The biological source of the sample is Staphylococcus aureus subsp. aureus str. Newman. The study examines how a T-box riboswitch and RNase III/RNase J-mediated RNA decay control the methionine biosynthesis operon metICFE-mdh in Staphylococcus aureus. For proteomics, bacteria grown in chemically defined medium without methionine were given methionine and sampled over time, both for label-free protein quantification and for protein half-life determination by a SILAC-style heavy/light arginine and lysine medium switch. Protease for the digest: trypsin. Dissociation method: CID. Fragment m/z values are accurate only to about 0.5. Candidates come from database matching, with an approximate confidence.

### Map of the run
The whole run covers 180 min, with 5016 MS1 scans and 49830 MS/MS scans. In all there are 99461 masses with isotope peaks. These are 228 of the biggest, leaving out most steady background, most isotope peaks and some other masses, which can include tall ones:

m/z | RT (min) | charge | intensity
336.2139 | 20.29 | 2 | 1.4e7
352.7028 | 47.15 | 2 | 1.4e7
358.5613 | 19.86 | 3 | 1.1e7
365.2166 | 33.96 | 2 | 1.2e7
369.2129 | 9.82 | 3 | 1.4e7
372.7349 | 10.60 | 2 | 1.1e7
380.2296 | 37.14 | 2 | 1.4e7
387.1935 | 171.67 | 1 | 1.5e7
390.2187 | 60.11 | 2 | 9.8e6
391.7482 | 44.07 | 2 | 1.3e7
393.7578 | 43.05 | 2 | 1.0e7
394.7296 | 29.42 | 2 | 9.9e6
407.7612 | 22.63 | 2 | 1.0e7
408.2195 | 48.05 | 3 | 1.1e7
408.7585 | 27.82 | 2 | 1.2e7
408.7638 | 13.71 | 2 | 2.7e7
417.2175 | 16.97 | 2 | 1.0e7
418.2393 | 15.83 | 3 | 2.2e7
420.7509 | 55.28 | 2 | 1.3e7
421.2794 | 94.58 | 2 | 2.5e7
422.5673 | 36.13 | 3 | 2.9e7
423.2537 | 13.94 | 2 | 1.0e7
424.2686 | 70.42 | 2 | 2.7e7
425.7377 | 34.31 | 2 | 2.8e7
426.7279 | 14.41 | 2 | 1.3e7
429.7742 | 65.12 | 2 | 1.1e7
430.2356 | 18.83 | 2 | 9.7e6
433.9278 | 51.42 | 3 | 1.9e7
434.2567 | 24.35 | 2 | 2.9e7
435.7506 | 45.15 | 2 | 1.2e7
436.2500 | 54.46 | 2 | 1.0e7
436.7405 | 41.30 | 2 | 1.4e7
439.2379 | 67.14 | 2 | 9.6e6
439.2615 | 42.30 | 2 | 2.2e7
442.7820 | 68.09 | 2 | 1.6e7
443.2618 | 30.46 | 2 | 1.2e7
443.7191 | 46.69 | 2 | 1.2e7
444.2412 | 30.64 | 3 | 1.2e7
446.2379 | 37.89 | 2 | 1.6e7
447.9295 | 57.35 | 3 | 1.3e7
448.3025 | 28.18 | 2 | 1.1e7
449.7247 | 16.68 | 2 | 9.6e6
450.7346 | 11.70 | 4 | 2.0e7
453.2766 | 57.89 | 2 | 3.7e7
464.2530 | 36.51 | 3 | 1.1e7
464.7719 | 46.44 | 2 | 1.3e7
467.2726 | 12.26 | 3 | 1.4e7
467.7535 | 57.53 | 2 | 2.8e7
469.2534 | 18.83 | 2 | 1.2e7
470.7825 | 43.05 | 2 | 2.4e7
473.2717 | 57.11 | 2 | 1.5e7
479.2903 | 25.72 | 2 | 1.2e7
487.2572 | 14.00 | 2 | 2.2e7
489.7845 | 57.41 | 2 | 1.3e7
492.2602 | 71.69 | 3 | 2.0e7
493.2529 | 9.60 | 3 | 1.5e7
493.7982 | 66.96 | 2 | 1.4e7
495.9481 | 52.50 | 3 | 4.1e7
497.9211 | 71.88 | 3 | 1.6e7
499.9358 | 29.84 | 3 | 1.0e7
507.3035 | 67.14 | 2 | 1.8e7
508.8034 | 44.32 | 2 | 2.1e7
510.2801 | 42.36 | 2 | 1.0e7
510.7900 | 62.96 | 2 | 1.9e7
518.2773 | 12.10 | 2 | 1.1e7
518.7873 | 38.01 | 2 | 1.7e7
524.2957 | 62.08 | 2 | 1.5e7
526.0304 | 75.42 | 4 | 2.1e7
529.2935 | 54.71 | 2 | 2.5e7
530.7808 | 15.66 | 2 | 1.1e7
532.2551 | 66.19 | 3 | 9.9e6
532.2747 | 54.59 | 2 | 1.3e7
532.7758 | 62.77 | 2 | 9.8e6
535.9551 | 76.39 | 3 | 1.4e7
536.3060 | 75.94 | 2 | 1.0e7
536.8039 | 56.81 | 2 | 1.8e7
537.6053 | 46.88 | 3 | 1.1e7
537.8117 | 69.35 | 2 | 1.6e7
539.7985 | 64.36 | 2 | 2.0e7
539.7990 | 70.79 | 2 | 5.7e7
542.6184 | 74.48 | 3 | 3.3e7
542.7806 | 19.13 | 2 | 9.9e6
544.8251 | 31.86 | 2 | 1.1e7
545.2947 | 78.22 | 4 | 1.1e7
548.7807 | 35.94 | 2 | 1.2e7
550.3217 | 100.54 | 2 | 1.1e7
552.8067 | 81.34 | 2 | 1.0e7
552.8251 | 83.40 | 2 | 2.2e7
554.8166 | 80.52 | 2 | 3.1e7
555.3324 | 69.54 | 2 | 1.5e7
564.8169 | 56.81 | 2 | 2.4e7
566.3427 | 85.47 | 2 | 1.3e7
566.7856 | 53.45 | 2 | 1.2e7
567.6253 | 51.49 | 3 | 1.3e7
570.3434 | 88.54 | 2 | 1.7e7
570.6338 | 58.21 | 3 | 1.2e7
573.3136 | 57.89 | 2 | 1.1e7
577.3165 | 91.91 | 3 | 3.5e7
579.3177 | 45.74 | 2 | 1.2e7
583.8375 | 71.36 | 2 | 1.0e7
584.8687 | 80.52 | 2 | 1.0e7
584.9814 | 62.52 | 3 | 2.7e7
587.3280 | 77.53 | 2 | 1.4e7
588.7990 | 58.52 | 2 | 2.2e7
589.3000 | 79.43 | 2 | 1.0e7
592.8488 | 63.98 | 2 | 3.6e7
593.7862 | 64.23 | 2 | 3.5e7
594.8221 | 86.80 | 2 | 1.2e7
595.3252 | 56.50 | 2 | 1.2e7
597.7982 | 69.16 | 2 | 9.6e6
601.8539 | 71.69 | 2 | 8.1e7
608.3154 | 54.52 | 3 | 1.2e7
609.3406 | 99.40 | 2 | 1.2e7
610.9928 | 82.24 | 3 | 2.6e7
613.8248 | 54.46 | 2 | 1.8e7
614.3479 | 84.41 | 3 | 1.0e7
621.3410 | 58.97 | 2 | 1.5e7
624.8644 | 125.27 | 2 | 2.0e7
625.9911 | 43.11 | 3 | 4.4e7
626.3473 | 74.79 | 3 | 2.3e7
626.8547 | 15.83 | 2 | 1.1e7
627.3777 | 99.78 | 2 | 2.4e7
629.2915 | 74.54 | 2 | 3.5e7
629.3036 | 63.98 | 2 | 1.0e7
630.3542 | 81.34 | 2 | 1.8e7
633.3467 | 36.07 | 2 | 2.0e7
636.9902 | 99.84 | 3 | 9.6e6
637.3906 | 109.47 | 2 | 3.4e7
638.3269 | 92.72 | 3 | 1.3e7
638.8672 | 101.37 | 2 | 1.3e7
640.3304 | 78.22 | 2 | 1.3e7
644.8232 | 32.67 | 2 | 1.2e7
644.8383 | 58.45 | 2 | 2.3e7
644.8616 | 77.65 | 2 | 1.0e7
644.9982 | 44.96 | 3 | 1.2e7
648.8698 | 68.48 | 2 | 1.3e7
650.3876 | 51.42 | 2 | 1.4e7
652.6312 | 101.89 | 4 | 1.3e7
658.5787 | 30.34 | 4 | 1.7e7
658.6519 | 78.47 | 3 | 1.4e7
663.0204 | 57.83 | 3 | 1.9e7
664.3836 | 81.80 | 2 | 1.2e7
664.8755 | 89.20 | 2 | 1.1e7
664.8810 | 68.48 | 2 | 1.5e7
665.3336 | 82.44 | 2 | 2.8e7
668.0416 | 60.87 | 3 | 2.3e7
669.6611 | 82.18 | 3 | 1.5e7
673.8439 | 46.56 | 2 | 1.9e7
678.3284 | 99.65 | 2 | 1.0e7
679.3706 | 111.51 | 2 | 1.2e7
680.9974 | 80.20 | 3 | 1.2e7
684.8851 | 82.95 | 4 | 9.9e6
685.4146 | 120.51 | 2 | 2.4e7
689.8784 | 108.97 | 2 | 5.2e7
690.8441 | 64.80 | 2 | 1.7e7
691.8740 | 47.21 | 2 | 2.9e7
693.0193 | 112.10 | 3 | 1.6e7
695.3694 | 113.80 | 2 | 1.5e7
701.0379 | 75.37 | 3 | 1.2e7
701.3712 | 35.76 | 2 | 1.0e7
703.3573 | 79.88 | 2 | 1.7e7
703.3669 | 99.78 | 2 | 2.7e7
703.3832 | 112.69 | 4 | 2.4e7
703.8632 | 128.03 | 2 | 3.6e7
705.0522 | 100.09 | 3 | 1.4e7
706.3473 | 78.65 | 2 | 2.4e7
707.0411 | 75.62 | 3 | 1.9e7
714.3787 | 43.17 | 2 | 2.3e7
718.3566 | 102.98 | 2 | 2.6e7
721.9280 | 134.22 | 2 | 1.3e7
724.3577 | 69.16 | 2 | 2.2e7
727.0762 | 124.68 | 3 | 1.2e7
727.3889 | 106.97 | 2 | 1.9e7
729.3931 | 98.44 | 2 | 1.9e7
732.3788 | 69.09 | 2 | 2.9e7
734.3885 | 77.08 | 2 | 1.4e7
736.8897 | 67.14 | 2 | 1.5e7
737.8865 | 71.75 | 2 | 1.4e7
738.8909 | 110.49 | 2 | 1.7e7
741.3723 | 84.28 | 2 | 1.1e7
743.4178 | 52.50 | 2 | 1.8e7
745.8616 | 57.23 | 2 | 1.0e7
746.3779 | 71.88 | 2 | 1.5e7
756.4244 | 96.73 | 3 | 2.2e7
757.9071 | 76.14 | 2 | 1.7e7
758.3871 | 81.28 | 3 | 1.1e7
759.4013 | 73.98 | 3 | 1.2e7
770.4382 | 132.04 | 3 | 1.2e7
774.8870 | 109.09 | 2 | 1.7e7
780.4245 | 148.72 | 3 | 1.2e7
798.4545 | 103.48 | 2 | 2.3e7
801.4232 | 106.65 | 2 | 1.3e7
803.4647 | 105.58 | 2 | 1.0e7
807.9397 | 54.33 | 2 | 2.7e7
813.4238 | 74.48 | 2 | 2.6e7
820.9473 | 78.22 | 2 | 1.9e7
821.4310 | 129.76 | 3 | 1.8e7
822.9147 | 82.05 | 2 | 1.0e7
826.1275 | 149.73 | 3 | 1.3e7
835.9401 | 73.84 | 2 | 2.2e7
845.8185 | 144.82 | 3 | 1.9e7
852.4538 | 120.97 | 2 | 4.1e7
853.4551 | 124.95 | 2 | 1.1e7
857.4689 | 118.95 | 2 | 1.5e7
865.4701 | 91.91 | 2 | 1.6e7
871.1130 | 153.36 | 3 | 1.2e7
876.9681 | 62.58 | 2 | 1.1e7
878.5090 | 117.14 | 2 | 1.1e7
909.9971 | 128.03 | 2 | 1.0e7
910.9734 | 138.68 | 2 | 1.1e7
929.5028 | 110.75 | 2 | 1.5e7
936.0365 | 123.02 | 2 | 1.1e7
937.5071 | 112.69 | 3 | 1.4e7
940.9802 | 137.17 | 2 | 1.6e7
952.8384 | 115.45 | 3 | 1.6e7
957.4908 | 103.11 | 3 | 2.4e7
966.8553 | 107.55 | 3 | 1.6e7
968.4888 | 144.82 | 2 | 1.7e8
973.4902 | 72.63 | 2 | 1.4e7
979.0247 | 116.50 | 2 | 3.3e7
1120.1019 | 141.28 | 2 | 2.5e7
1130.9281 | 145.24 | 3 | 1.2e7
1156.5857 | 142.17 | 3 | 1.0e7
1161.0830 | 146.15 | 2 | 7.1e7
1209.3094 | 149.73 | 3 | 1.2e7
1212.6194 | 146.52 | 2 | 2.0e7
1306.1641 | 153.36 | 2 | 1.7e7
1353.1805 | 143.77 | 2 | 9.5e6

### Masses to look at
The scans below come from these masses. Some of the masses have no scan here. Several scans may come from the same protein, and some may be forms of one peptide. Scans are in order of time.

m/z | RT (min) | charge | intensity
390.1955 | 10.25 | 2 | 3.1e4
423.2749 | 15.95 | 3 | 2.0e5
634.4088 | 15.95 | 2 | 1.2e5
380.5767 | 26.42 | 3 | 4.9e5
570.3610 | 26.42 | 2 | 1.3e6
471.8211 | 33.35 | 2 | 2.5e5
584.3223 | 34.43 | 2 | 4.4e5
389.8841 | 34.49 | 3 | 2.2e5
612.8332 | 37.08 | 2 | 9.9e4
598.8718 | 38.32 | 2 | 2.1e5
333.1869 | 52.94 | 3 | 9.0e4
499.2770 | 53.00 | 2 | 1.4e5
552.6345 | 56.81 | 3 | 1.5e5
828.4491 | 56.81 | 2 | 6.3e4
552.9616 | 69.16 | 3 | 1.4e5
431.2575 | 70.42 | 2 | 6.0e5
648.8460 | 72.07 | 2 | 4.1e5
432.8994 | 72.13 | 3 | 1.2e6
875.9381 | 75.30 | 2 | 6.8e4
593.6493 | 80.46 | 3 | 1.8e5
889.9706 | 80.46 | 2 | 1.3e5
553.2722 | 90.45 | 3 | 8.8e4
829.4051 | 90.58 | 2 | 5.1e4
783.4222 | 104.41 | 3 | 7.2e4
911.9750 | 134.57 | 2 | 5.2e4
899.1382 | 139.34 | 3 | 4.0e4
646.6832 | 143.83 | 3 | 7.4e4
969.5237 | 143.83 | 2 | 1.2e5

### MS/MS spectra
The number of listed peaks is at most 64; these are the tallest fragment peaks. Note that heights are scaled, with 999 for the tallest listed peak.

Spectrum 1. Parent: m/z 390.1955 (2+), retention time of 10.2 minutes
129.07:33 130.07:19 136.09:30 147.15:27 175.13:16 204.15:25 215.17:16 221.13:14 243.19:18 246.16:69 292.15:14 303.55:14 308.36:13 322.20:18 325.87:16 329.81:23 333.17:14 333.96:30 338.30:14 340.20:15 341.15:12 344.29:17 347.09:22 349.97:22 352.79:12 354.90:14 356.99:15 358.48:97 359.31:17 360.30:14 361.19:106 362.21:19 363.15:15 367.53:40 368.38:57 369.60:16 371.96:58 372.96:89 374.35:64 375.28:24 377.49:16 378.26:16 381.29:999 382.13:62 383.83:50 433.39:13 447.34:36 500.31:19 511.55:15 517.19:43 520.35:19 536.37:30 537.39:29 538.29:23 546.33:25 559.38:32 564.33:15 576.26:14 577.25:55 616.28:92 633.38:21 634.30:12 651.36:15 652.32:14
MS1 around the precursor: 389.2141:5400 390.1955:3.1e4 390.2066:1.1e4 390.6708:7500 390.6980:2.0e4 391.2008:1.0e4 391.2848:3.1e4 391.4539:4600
Annotated peaks:
- 147.15: y1 +K
- 204.15: y2 +G
- 559.38: y5 +AFH
- 616.28: y6 +G
- 633.38: b6
- 129.07: y1-H2O
- 381.29: precursor-H2O++
Rank 1: YGAFHGK - 90%
From: Aminotransferase (NWMN_2460, A0A0H3KF73)

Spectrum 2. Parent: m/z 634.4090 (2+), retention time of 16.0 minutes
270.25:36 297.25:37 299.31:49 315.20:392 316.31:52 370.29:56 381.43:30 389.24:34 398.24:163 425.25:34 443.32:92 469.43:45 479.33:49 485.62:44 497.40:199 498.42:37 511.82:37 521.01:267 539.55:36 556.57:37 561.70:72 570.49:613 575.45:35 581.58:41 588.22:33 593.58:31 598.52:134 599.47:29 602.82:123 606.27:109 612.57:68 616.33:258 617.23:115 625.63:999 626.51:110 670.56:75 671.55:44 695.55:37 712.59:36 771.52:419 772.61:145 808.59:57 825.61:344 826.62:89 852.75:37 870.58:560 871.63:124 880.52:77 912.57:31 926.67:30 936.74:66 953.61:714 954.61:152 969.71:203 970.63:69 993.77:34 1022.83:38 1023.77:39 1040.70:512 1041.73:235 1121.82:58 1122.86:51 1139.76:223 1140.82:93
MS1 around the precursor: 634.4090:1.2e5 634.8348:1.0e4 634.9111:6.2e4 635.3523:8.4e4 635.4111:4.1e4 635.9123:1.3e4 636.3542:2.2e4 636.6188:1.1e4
Annotated peaks:
- 315.20: y3 +PAK
- 443.32: y4 +K
- 556.57: y5 +L
- 670.56: y6 +N
- 771.52: y7 +T
- 870.58: y8 +V
- 969.71: y9 +V
- 1040.70: y10 +A
- 521.01: y10++
- 1139.76: y11 +V
- 570.49: y11++
- 299.31: b3 +KVA
- 398.24: b4 +V
- 497.40: b5 +V
- 598.52: b6 +T
- 712.59: b7 +N
- 825.61: b8 +L
- 953.61: b9 +K
- 297.25: y3-H2O
- 425.25: y4-H2O
- 381.43: b4-NH3
- 479.33: b5-H2O
- 695.55: b7-NH3
- 808.59: b8-NH3
- 370.29: a4
- 469.43: a5
- 625.63: precursor-H2O++
- 498.42: b5 M+1
- 599.47: b6 M+1
- 772.61: y7 M+1
- 826.62: b8 M+1
- 871.63: y8 M+1
- 954.61: b9 M+1
- 970.63: y9 M+1
- 1041.73: y10 M+1
- 1140.82: y11 M+1
Rank 1: KVAVVTNLKPAK - 99%
From: Methionine--tRNA ligase (metG, P67578)

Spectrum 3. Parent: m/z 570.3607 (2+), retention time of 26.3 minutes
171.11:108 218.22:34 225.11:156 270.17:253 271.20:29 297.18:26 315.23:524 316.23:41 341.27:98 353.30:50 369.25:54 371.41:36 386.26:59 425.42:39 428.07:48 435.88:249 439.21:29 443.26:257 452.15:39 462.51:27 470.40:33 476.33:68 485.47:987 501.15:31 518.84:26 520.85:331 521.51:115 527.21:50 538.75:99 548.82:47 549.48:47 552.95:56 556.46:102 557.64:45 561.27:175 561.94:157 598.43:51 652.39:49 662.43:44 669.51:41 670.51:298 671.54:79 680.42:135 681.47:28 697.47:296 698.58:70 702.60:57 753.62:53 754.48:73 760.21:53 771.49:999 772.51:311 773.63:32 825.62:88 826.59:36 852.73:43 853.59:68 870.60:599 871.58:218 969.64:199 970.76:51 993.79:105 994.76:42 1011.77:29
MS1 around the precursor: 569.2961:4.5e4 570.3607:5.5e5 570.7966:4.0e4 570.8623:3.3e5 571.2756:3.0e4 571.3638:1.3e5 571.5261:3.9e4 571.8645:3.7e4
Relative to scan 2, this peptide measures about 128.10 Da lighter. The peaks in common include that scan's y3, y4, y5, y6, y7, y8, y9 and y10++. Shifted by that mass: that scan's b3 to 171.11 (b2 here), b4 to 270.17 (b3 here), b5 to 369.25 (b4 here), b6 to 470.40 (b5 here), b8 to 697.47 (b7 here).
Annotated peaks:
- 218.22: y2 +AK
- 315.23: y3 +P
- 443.26: y4 +K
- 556.46: y5 +L
- 670.51: y6 +N
- 771.49: y7 +T
- 386.26: y7++
- 870.60: y8 +V
- 435.88: y8++
- 969.64: y9 +V
- 485.47: y9++
- 520.85: y10++ +A
- 171.11: b2 +VA
- 270.17: b3 +V
- 369.25: b4 +V
- 470.40: b5 +T
- 697.47: b7 +NL
- 825.62: b8 +K
- 993.79: b10 +PA
- 297.18: y3-H2O
- 425.42: y4-H2O
- 754.48: y7-NH3
- 853.59: y8-NH3
- 680.42: b7-NH3
- 341.27: a4
- 669.51: a7
- 561.27: precursor-H2O++
- 557.64: y5 M+1
- 671.54: y6 M+1
- 681.47: b7-NH3 M+1
- 698.58: b7 M+1
- 772.51: y7 M+1
- 826.59: b8 M+1
- 871.58: y8 M+1
- 970.76: y9 M+1
- 994.76: b10 M+1
Rank 1: VAVVTNLKPAK - 99%
From: Methionine--tRNA ligase (metG, P67578)

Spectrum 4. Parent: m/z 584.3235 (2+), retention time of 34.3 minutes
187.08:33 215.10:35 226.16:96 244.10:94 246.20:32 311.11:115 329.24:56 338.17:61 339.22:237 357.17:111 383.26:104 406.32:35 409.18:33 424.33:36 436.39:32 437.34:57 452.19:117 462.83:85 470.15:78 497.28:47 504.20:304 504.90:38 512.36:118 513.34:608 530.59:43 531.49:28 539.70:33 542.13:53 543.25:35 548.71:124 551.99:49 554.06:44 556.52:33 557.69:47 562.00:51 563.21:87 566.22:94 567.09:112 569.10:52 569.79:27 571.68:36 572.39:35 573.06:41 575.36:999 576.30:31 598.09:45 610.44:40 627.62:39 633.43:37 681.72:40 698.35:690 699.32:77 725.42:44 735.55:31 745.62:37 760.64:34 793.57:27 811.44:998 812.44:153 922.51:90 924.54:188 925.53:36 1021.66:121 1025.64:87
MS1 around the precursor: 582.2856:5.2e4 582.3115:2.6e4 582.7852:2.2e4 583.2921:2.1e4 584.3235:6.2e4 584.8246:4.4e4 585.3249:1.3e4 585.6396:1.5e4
Annotated peaks:
- 246.20: y2 +VK
- 383.26: y3 +H
- 512.36: y4 +E
- 698.35: y6 +DA
- 811.44: y7 +I
- 406.32: y7++
- 924.54: y8 +I
- 462.83: y8++
- 1025.64: y9 +T
- 513.34: y9++
- 548.71: y10++ +A
- 244.10: b3 +AAT
- 357.17: b4 +I
- 922.51: b9
- 1021.66: b10 +V
- 566.22: y5-NH3
- 793.57: y7-H2O
- 504.20: y9-H2O++
- 226.16: b3-H2O
- 339.22: b4-H2O
- 452.19: b5-H2O
- 329.24: a4
- 575.36: precursor-H2O++
- 699.32: y6 M+1
- 812.44: y7 M+1
- 925.53: y8 M+1
Rank 1: AATIIDAEHVK - 99%
From: Methionine--tRNA ligase (metG, P67578)

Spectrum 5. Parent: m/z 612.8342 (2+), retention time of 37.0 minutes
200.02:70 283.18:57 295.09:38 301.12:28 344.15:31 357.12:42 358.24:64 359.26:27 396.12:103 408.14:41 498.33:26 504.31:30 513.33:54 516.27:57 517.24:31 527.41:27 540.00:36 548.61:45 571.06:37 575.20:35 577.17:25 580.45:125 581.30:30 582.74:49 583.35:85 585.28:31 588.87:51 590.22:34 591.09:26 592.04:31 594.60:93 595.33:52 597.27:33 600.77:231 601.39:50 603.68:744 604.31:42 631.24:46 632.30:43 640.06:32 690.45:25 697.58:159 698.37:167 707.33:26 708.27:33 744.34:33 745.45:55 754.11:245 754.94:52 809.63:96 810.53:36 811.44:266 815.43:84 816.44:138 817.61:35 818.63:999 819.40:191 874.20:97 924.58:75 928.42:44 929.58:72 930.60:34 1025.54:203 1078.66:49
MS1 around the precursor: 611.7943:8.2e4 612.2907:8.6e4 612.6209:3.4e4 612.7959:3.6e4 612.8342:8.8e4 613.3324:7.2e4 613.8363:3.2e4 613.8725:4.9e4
Compared with scan 4, this peptide measures about 57.02 Da heavier. Shared peaks include scan 4's y6, y7, y8, y9 and y9++. Shifted by that mass: scan 4's b3 to 301.12.
Annotated peaks:
- 583.35: y5
- 698.37: y6 +D
- 811.44: y7 +I
- 924.58: y8 +I
- 1025.54: y9 +T
- 513.33: y9++
- 200.02: b2 +[+57.0215]-AA
- 301.12: b3 +T
- 527.41: b5 +II
- 283.18: b3-H2O
- 396.12: b4-H2O
- 603.68: precursor-H2O++
Rank 1: [+57.0215]-AATIIDAEHVK - 60%; alternatively none of these - 40%
From: Methionine--tRNA ligase (metG, P67578), if the peptide is right

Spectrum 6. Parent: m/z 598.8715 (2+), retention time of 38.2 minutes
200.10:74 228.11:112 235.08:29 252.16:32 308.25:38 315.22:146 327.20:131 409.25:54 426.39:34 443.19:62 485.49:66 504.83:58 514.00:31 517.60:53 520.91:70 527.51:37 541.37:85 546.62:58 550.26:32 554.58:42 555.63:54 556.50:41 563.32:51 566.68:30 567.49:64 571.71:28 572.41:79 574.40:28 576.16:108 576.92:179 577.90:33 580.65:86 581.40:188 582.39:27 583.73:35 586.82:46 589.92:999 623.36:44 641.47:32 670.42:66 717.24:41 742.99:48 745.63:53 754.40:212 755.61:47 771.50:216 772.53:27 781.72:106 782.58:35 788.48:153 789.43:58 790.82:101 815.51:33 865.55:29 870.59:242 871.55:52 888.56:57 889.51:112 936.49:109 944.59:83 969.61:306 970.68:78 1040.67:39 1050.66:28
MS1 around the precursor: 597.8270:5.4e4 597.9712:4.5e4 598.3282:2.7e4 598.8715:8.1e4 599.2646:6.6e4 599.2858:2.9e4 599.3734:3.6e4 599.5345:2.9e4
Against scan 3, the neutral mass is about 57.02 Da heavier. Recurring here: scan 3's y3, y4, y6, y7, y8, y9 and y10++. Shifted by that mass: scan 3's b2 to 228.11, b3 to 327.20, b7 to 754.40, b10 to 1050.66.
Annotated peaks:
- 315.22: y3 +PAK
- 443.19: y4 +K
- 670.42: y6 +NL
- 771.50: y7 +T
- 870.59: y8 +V
- 969.61: y9 +V
- 1040.67: y10 +A
- 520.91: y10++
- 228.11: b2 +[+57.0215]-VA
- 327.20: b3 +V
- 641.47: b6 +VTN
- 754.40: b7 +L
- 1050.66: b10 +KPA
- 623.36: b6-H2O
- 865.55: b8-NH3
- 589.92: precursor-H2O++
- 772.53: y7 M+1
- 871.55: y8 M+1
- 970.68: y9 M+1
Rank 1: [+57.0215]-VAVVTNLKPAK - 90%
From: Methionine--tRNA ligase (metG, P67578)

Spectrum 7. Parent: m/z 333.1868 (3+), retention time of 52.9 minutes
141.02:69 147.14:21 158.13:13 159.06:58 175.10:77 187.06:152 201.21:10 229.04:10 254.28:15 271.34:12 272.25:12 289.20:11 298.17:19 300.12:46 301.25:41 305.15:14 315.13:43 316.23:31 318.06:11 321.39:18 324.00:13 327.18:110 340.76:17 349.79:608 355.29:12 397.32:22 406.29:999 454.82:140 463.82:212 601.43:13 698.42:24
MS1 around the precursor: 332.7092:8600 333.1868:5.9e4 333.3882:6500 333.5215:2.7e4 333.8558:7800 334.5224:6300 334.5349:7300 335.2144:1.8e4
Annotated peaks:
- 147.14: y1 +K
- 698.42: y6
- 349.79: y6++
- 406.29: y7++ +L
- 463.82: y8++ +D
- 187.06: b2 +AD
- 300.12: b3 +L
- 397.32: b4 +P
- 454.82: y8-H2O++
- 159.06: a2
- 327.18: precursor-H2O+++
Rank 1: ADLPFVHAK - 99%
From: Aminotransferase (NWMN_2460, A0A0H3KF73)

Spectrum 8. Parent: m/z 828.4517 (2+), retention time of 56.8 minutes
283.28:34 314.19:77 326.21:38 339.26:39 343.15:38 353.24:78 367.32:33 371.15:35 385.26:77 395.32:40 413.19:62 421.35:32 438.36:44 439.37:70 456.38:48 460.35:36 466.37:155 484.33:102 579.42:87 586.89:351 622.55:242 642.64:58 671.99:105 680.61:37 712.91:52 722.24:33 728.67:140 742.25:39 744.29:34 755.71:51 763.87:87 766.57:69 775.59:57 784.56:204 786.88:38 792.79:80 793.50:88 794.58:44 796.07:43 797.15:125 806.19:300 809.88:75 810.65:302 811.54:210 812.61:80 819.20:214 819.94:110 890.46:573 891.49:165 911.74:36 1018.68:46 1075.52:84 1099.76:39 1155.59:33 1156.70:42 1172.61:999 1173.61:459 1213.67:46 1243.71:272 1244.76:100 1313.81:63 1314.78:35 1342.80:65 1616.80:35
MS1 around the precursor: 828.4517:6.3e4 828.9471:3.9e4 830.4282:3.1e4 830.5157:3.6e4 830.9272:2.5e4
Annotated peaks:
- 460.35: y4
- 793.50: y7 +FGE
- 890.46: y8 +P
- 1018.68: y9 +K
- 1075.52: y10 +G
- 1172.61: y11 +P
- 586.89: y11++
- 1243.71: y12 +A
- 622.55: y12++
- 1342.80: y13 +V
- 671.99: y13++
- 728.67: y14++ +L
- 314.19: b3 +SIL
- 413.19: b4 +V
- 484.33: b5 +A
- 766.57: b8 +PGK
- 1155.59: y11-NH3
- 395.32: b4-H2O
- 466.37: b5-H2O
- 385.26: a4
- 456.38: a5
- 819.20: precursor-H2O++
- 794.58: y7 M+1
- 891.49: y8 M+1
- 1173.61: y11 M+1
- 1244.76: y12 M+1
Rank 1: SILVAPGKPFGENGNR - 90%
From: Aminotransferase (NWMN_2460, A0A0H3KF73)

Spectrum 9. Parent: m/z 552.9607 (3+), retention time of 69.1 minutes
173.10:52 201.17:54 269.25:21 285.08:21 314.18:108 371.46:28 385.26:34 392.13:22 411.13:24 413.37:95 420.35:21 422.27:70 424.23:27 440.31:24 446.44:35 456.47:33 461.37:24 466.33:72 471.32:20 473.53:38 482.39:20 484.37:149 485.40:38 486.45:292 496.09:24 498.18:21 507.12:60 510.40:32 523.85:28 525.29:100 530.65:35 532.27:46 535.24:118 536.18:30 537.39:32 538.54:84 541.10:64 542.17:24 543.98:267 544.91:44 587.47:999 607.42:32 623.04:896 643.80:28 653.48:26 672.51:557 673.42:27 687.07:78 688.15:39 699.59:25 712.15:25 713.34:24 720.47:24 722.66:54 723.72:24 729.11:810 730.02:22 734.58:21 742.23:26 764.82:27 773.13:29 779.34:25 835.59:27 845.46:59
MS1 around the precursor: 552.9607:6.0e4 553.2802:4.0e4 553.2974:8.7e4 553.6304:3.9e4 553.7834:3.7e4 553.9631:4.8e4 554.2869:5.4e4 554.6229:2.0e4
Against scan 8, the neutral mass is about 0.97 Da heavier. Shared peaks include that scan's b3, b4, b5, y12++ and y14++.
Annotated peaks:
- 461.37: y4
- 538.54: y10++
- 587.47: y11++ +P
- 623.04: y12++ +A
- 672.51: y13++ +V
- 729.11: y14++ +L
- 486.45: y14+++
- 201.17: b2 +SI
- 314.18: b3 +L
- 413.37: b4 +V
- 484.37: b5 +A
- 525.29: b11-H2O++
- 485.40: b5 M+1
Rank 1: SILVAPGKPFGEN[+0.9840]GNR - 80%; alternatively SILVAPGKPFGENGN[+0.9840]R - 15%
From: Aminotransferase (NWMN_2460, A0A0H3KF73)

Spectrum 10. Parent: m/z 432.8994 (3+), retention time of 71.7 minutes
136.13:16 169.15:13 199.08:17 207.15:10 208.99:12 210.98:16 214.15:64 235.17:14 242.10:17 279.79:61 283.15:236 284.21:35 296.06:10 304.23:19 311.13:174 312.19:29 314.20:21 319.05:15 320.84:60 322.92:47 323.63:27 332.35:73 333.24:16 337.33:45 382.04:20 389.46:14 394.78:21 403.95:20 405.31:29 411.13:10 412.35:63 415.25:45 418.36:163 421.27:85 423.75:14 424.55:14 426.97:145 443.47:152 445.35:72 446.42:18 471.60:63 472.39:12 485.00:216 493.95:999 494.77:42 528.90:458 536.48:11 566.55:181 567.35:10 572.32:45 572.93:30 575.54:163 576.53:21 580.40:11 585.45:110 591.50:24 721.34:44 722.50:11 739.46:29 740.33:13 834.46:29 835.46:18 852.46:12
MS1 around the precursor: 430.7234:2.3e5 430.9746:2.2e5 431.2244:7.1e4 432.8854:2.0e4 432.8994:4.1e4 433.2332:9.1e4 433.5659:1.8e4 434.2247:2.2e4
Annotated peaks:
- 332.35: y3 +GKK
- 445.35: y4 +I
- 279.79: y5++ +I
- 337.33: y6++ +D
- 394.78: y7++ +D
- 443.47: y8++ +P
- 493.95: y9++ +T
- 575.54: y10++ +Y
- 311.13: b2 +FY
- 412.35: b3 +T
- 739.46: b6 +PDD
- 314.20: y3-H2O
- 485.00: y9-H2O++
- 566.55: y10-H2O++
- 721.34: b6-H2O
- 834.46: b7-H2O
- 283.15: a2
- 446.42: y4 M+1
- 722.50: b6-H2O M+1
- 740.33: b6 M+1
- 835.46: b7-H2O M+1
Rank 1: FYTPDDIIGKK - 99%
From: Methionine--tRNA ligase (metG, P67578)

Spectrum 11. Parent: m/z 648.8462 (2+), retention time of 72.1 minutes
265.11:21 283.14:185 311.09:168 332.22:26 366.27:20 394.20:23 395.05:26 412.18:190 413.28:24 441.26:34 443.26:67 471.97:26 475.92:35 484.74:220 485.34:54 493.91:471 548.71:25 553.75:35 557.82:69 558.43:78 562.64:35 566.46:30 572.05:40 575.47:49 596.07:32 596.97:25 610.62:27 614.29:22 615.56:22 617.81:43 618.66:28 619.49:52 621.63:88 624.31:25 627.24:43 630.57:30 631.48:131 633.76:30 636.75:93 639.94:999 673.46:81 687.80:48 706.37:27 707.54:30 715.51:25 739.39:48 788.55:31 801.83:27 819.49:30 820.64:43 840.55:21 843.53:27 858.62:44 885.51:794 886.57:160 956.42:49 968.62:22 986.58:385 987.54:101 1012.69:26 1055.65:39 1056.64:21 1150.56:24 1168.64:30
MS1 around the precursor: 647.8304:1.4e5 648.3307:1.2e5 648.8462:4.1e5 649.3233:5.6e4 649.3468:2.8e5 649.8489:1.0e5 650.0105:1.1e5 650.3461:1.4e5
The same neutral mass as scan 10, at another charge and at about the same time. Recurring here: that scan's b2, b3, b6, y3, y8++ and y9++.
Annotated peaks:
- 332.22: y3 +GKK
- 558.43: y5 +II
- 673.46: y6 +D
- 788.55: y7 +D
- 885.51: y8 +P
- 443.26: y8++
- 986.58: y9 +T
- 493.91: y9++
- 311.09: b2 +FY
- 412.18: b3 +T
- 624.31: b5 +PD
- 739.39: b6 +D
- 1150.56: b10
- 968.62: y9-H2O
- 484.74: y9-H2O++
- 394.20: b3-H2O
- 283.14: a2
- 639.94: precursor-H2O++
- 413.28: b3 M+1
- 886.57: y8 M+1
- 987.54: y9 M+1
Rank 1: FYTPDDIIGKK - 99%
From: Methionine--tRNA ligase (metG, P67578)

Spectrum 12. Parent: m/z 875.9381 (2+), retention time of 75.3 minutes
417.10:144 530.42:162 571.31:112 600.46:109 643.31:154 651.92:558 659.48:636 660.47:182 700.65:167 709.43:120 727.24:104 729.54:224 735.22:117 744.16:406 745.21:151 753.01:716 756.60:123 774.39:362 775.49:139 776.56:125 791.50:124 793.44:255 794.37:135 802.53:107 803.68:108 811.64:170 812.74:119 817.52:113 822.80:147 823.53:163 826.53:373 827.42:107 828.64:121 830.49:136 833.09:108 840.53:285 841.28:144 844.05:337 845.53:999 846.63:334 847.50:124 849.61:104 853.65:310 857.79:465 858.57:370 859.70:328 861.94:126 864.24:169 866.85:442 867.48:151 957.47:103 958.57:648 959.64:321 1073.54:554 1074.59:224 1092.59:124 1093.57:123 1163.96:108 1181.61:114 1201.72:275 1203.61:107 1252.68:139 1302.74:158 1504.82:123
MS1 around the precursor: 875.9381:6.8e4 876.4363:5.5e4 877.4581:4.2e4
Annotated peaks:
- 530.42: y4
- 659.48: y5 +E
- 774.39: y6 +D
- 845.53: y7 +A
- 958.57: y8 +I
- 1073.54: y9 +D
- 1201.72: y10 +Q
- 1302.74: y11 +T
- 651.92: y11++
- 709.43: y12++ +D
- 1504.82: y13 +S
- 753.01: y13++
- 826.53: y14++ +F
- 793.44: b7
- 1092.59: b10 +IAD
- 1203.61: b11-H2O
- 866.85: precursor-H2O++
- 775.49: y6 M+1
- 794.37: b7 M+1
- 846.63: y7 M+1
- 959.64: y8 M+1
Rank 1: VFSDTQDIADELKNR - 99%
From: Cell division protein SepF (sepF, A6QG89)

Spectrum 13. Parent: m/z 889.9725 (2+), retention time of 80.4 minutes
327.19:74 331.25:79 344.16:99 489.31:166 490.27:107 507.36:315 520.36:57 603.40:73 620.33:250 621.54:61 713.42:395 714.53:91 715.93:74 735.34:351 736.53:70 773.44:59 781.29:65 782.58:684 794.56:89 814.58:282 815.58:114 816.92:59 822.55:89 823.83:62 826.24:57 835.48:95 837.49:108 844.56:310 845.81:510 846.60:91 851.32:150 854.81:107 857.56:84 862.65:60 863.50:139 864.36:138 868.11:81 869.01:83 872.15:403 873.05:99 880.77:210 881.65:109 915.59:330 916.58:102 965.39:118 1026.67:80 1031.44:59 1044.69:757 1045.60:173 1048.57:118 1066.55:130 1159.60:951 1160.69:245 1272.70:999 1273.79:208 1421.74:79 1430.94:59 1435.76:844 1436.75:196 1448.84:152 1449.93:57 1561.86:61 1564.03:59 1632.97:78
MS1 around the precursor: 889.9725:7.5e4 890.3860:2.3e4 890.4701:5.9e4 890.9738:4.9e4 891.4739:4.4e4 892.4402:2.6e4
Annotated peaks:
- 331.25: y3 +LAK
- 713.42: y6 +PWV
- 814.58: y7 +T
- 915.59: y8 +T
- 1044.69: y9 +E
- 1159.60: y10 +D
- 1272.70: y11 +I
- 1435.76: y12 +Y
- 1564.03: y13 +K
- 782.58: y13++
- 344.16: b3 +TNK
- 507.36: b4 +Y
- 620.33: b5 +I
- 735.34: b6 +D
- 965.39: b8 +ET
- 1066.55: b9 +T
- 1448.84: b12 +PWV
- 1561.86: b13 +L
- 1632.97: b14 +A
- 816.92: b14++
- 1026.67: y9-H2O
- 773.44: y13-H2O++
- 327.19: b3-NH3
- 489.31: b4-H2O
- 603.40: b5-NH3
- 1048.57: b9-H2O
- 880.77: precursor-H2O++
- 714.53: y6 M+1
- 736.53: b6 M+1
- 815.58: y7 M+1
- 916.58: y8 M+1
- 1045.60: y9 M+1
- 1160.69: y10 M+1
- 1273.79: y11 M+1
- 1436.75: y12 M+1
- 1449.93: b12 M+1
Rank 1: TNKYIDETTPWVLAK - 99%
From: Methionine--tRNA ligase (metG, P67578)

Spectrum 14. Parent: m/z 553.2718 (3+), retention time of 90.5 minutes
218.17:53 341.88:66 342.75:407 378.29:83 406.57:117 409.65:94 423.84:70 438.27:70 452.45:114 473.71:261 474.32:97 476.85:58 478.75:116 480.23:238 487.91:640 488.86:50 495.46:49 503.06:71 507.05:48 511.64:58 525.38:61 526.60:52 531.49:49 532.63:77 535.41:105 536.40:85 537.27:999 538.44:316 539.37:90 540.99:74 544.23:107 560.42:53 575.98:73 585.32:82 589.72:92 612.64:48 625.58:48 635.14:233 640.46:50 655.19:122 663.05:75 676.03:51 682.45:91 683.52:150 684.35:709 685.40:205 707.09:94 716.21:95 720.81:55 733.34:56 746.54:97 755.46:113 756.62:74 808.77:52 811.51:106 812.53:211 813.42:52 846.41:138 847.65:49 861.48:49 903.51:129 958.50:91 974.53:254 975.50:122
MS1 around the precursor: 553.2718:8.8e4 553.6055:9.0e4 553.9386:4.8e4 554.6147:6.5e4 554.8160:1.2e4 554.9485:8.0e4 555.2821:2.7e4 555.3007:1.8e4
Annotated peaks:
- 218.17: y2 +AK
- 480.23: y4 +FD
- 537.27: y5 +G
- 684.35: y6 +F
- 755.46: y7 +A
- 378.29: y7++
- 812.53: y8 +G
- 655.19: y12++
- 683.52: b6
- 846.41: b7 +Y
- 423.84: b7++
- 903.51: b8 +G
- 452.45: b8++
- 974.53: b9 +A
- 487.91: b9++
- 589.72: b11++ +FG
- 720.81: b13++ +FD
- 958.50: y9-NH3
- 478.75: b9-H2O++
- 538.44: y5 M+1
- 685.40: y6 M+1
- 813.42: y8 M+1
Rank 1: IVHDFAYGAFGFDAK - 99%
From: Aminotransferase (NWMN_2460, A0A0H3KF73)

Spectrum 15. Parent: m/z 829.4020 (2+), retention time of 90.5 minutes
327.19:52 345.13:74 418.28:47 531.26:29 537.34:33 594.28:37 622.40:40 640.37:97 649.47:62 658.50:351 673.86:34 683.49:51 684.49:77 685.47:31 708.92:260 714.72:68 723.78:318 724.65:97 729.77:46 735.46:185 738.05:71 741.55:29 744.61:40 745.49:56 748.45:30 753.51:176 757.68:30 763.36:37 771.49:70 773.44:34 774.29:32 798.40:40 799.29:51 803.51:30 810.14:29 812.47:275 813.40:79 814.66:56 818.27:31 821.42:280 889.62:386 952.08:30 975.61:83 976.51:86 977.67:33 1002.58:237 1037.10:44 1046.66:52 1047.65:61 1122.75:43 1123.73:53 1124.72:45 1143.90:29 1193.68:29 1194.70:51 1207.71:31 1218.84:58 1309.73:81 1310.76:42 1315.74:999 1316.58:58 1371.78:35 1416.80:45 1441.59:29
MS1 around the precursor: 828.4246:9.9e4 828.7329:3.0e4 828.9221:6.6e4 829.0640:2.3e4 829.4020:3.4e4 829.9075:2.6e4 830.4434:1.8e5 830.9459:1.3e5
The same neutral mass as scan 14, in a different charge state and at about the same time. Shared peaks include scan 14's b6, y5, y6 and y8.
Annotated peaks:
- 537.34: y5
- 684.49: y6 +F
- 812.47: y8 +GA
- 975.61: y9 +Y
- 1046.66: y10 +A
- 1193.68: y11 +F
- 723.78: y13++ +HD
- 683.49: b6
- 594.28: b5-H2O
- 685.47: y6 M+1
- 813.40: y8 M+1
Rank 1: IVHDFAYGAFGFDAK - 90%
From: Aminotransferase (NWMN_2460, A0A0H3KF73)

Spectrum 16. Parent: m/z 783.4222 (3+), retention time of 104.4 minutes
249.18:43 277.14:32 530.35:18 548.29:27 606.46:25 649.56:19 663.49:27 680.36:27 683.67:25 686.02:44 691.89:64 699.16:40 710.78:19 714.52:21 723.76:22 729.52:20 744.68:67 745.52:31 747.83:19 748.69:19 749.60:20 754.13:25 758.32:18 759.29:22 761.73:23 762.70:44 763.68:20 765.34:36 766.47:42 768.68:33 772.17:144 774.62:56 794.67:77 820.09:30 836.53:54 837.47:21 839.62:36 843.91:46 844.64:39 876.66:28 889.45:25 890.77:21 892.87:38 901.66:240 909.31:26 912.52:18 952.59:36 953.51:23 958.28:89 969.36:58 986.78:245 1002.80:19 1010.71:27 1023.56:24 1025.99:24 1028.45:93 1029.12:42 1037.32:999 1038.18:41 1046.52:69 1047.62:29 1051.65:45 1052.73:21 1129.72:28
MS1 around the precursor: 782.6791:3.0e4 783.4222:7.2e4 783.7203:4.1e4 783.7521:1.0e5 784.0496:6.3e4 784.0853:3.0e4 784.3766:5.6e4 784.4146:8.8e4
Annotated peaks:
- 952.59: y8
- 1023.56: y9 +A
- 663.49: b13++
- 820.09: b16++ +AIE
- 958.28: b18++ +IY
- 953.51: y8 M+1
Rank 1: NPSILASENGKDVAIEIYSLSK - 90%
From: Aminotransferase (NWMN_2460, A0A0H3KF73)

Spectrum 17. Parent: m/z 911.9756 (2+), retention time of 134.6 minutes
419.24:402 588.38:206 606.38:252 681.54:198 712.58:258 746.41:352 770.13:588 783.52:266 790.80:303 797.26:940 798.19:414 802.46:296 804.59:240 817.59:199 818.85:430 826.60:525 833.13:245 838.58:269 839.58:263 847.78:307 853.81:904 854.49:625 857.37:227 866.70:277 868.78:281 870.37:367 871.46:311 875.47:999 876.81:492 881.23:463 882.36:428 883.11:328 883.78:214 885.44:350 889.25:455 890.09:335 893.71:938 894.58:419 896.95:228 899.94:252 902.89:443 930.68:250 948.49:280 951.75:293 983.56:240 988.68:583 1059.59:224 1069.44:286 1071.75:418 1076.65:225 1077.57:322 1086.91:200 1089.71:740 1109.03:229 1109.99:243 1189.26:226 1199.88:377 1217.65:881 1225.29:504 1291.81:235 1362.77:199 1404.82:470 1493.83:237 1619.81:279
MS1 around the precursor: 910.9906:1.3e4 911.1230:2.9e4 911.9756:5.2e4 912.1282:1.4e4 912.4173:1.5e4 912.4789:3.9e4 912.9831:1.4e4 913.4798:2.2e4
Annotated peaks:
- 419.24: y4
- 746.41: y7 +DVL
- 875.47: y8 +E
- 988.68: y9 +I
- 1089.71: y10 +T
- 1217.65: y11 +Q
- 1493.83: y13 +YL
- 797.26: y14++ +V
- 606.38: b5
- 948.49: b8 +QTI
- 1077.57: b9 +E
- 1291.81: b11 +DV
- 1404.82: b12 +L
- 1619.81: b14 +SQ
- 857.37: y8-H2O
- 588.38: b5-H2O
- 1059.59: b9-H2O
- 902.89: precursor-H2O++
Rank 1: TEVYLQTIEDVLSQGK - 99%
From: Replication restart protein PriA (priA, A0A0H3K881)

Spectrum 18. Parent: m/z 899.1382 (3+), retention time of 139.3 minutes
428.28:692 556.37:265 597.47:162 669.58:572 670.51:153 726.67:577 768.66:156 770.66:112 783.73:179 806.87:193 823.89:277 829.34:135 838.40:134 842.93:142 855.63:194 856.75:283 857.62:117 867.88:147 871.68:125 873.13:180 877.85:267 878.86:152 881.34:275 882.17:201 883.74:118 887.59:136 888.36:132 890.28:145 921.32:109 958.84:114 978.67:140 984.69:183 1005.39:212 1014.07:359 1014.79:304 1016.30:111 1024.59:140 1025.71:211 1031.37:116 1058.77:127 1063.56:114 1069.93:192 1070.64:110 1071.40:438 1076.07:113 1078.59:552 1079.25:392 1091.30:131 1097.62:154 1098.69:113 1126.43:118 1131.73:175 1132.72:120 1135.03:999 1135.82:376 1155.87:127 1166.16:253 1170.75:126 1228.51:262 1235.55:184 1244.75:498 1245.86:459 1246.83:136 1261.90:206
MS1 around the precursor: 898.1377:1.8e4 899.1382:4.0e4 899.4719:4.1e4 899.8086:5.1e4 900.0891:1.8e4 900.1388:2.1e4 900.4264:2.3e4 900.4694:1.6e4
Annotated peaks:
- 428.28: y4
- 556.37: y5 +Q
- 669.58: y6 +I
- 768.66: y7 +V
- 855.63: y8 +S
- 984.69: y9 +E
- 1097.62: y10 +L
- 726.67: y13++ +PEQ
- 978.67: y17++
- 1131.73: b9
- 1244.75: b10 +I
- 856.75: b14++
- 1014.07: b17++ +ESV
- 1070.64: b18++ +I
- 1135.03: b19++ +Q
- 921.32: y16++ or b15++
- 670.51: y6 M+1
- 1098.69: y10 M+1
- 1132.72: b9 M+1
- 1245.86: b10 M+1
Rank 1: SVDYKFDYIIPEQLESVIQPGVR - 99%
From: Replication restart protein PriA (priA, A0A0H3K881)

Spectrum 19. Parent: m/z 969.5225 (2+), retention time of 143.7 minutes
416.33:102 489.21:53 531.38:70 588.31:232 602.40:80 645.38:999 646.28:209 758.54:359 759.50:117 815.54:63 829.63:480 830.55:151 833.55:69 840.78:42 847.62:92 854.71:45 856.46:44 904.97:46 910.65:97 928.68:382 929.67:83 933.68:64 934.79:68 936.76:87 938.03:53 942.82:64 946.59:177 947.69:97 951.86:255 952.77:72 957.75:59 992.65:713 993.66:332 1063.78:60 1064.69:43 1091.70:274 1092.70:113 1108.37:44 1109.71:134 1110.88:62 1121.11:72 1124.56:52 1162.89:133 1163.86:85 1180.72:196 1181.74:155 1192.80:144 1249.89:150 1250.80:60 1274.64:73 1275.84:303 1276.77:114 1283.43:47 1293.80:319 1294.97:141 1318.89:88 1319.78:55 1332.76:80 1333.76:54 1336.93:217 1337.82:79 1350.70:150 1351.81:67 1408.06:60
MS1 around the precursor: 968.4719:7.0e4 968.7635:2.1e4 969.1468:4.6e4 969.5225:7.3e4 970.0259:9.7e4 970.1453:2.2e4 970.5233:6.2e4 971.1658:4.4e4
Annotated peaks:
- 416.33: y3 +IQR
- 531.38: y4 +D
- 588.31: y5 +G
- 645.38: y6 +G
- 758.54: y7 +I
- 829.63: y8 +A
- 992.65: y9 +Y
- 1091.70: y10 +V
- 1192.80: y11 +T
- 1249.89: y12 +G
- 1336.93: y13 +S
- 856.46: y16++ +DFL
- 489.21: b4
- 602.40: b5 +L
- 847.62: b8 +SGT
- 946.59: b9 +V
- 1109.71: b10 +Y
- 1180.72: b11 +A
- 1293.80: b12 +I
- 1350.70: b13 +G
- 1408.06: b14 +G
- 928.68: b9-H2O
- 1275.84: b12-H2O
- 1332.76: b13-H2O
- 646.28: y6 M+1
- 759.50: y7 M+1
- 830.55: y8 M+1
- 929.67: b9-H2O M+1
- 947.69: b9 M+1
- 993.66: y9 M+1
- 1092.70: y10 M+1
- 1110.88: b10 M+1
- 1181.74: b11 M+1
- 1250.80: y12 M+1
- 1276.77: b12-H2O M+1
- 1294.97: b12 M+1
- 1333.76: b13-H2O M+1
- 1337.82: y13 M+1
- 1351.81: b13 M+1
Rank 1: IIDFLSGTVYAIGGDIQR - 99%
From: Cell division protein SepF (sepF, A6QG89)

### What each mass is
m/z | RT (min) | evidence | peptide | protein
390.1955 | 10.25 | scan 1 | YGAFHGK | Aminotransferase (A0A0H3KF73)
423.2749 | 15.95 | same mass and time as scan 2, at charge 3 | KVAVVTNLKPAK | metG
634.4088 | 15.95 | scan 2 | KVAVVTNLKPAK | metG
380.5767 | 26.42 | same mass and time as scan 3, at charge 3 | VAVVTNLKPAK | metG
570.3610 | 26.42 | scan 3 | VAVVTNLKPAK | metG
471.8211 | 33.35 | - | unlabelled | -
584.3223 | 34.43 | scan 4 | AATIIDAEHVK | metG
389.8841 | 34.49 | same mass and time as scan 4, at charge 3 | AATIIDAEHVK | metG
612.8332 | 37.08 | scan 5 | [+57.0215]-AATIIDAEHVK (uncertain) | metG, if the peptide is right
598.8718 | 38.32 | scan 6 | [+57.0215]-VAVVTNLKPAK | metG
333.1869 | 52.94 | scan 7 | ADLPFVHAK | Aminotransferase (A0A0H3KF73)
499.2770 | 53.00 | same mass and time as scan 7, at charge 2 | ADLPFVHAK | Aminotransferase (A0A0H3KF73)
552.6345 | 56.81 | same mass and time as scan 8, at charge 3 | SILVAPGKPFGENGNR | Aminotransferase (A0A0H3KF73)
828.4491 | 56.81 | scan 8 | SILVAPGKPFGENGNR | Aminotransferase (A0A0H3KF73)
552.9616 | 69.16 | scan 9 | SILVAPGKPFGEN[+0.9840]GNR (site uncertain) | Aminotransferase (A0A0H3KF73)
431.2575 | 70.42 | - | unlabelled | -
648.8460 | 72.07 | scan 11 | FYTPDDIIGKK | metG
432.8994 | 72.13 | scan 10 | FYTPDDIIGKK | metG
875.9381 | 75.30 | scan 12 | VFSDTQDIADELKNR | sepF
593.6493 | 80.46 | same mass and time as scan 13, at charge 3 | TNKYIDETTPWVLAK | metG
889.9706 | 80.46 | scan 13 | TNKYIDETTPWVLAK | metG
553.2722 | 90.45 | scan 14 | IVHDFAYGAFGFDAK | Aminotransferase (A0A0H3KF73)
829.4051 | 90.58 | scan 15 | IVHDFAYGAFGFDAK | Aminotransferase (A0A0H3KF73)
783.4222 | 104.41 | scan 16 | NPSILASENGKDVAIEIYSLSK | Aminotransferase (A0A0H3KF73)
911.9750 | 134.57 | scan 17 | TEVYLQTIEDVLSQGK | priA
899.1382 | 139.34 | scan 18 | SVDYKFDYIIPEQLESVIQPGVR | priA
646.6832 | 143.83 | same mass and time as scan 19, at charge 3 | IIDFLSGTVYAIGGDIQR | sepF
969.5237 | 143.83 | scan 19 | IIDFLSGTVYAIGGDIQR | sepF

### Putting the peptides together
- Scans 1, 7, 8, 9, 14, 15 and 16: 5 peptides of Aminotransferase (NWMN_2460, A0A0H3KF73). These scans cover residues 61-67, 197-233, 306-314 and 341-356 of its 384 residues.
- Scans 2, 3, 4, 6, 10, 11 and 13: 5 peptides of Methionine--tRNA ligase (metG, P67578). These scans cover residues 431-445, 565-575 and 601-622 of its 657 residues. Scan 5 may belong here too.
- Scans 12 and 19: 2 peptides of Cell division protein SepF (sepF, A6QG89). These scans cover residues 107-121 and 139-156 of its 187 residues.
- Scans 17 and 18: 2 peptides of Replication restart protein PriA (priA, A0A0H3K881). These scans cover residues 13-35 and 299-314 of its 802 residues.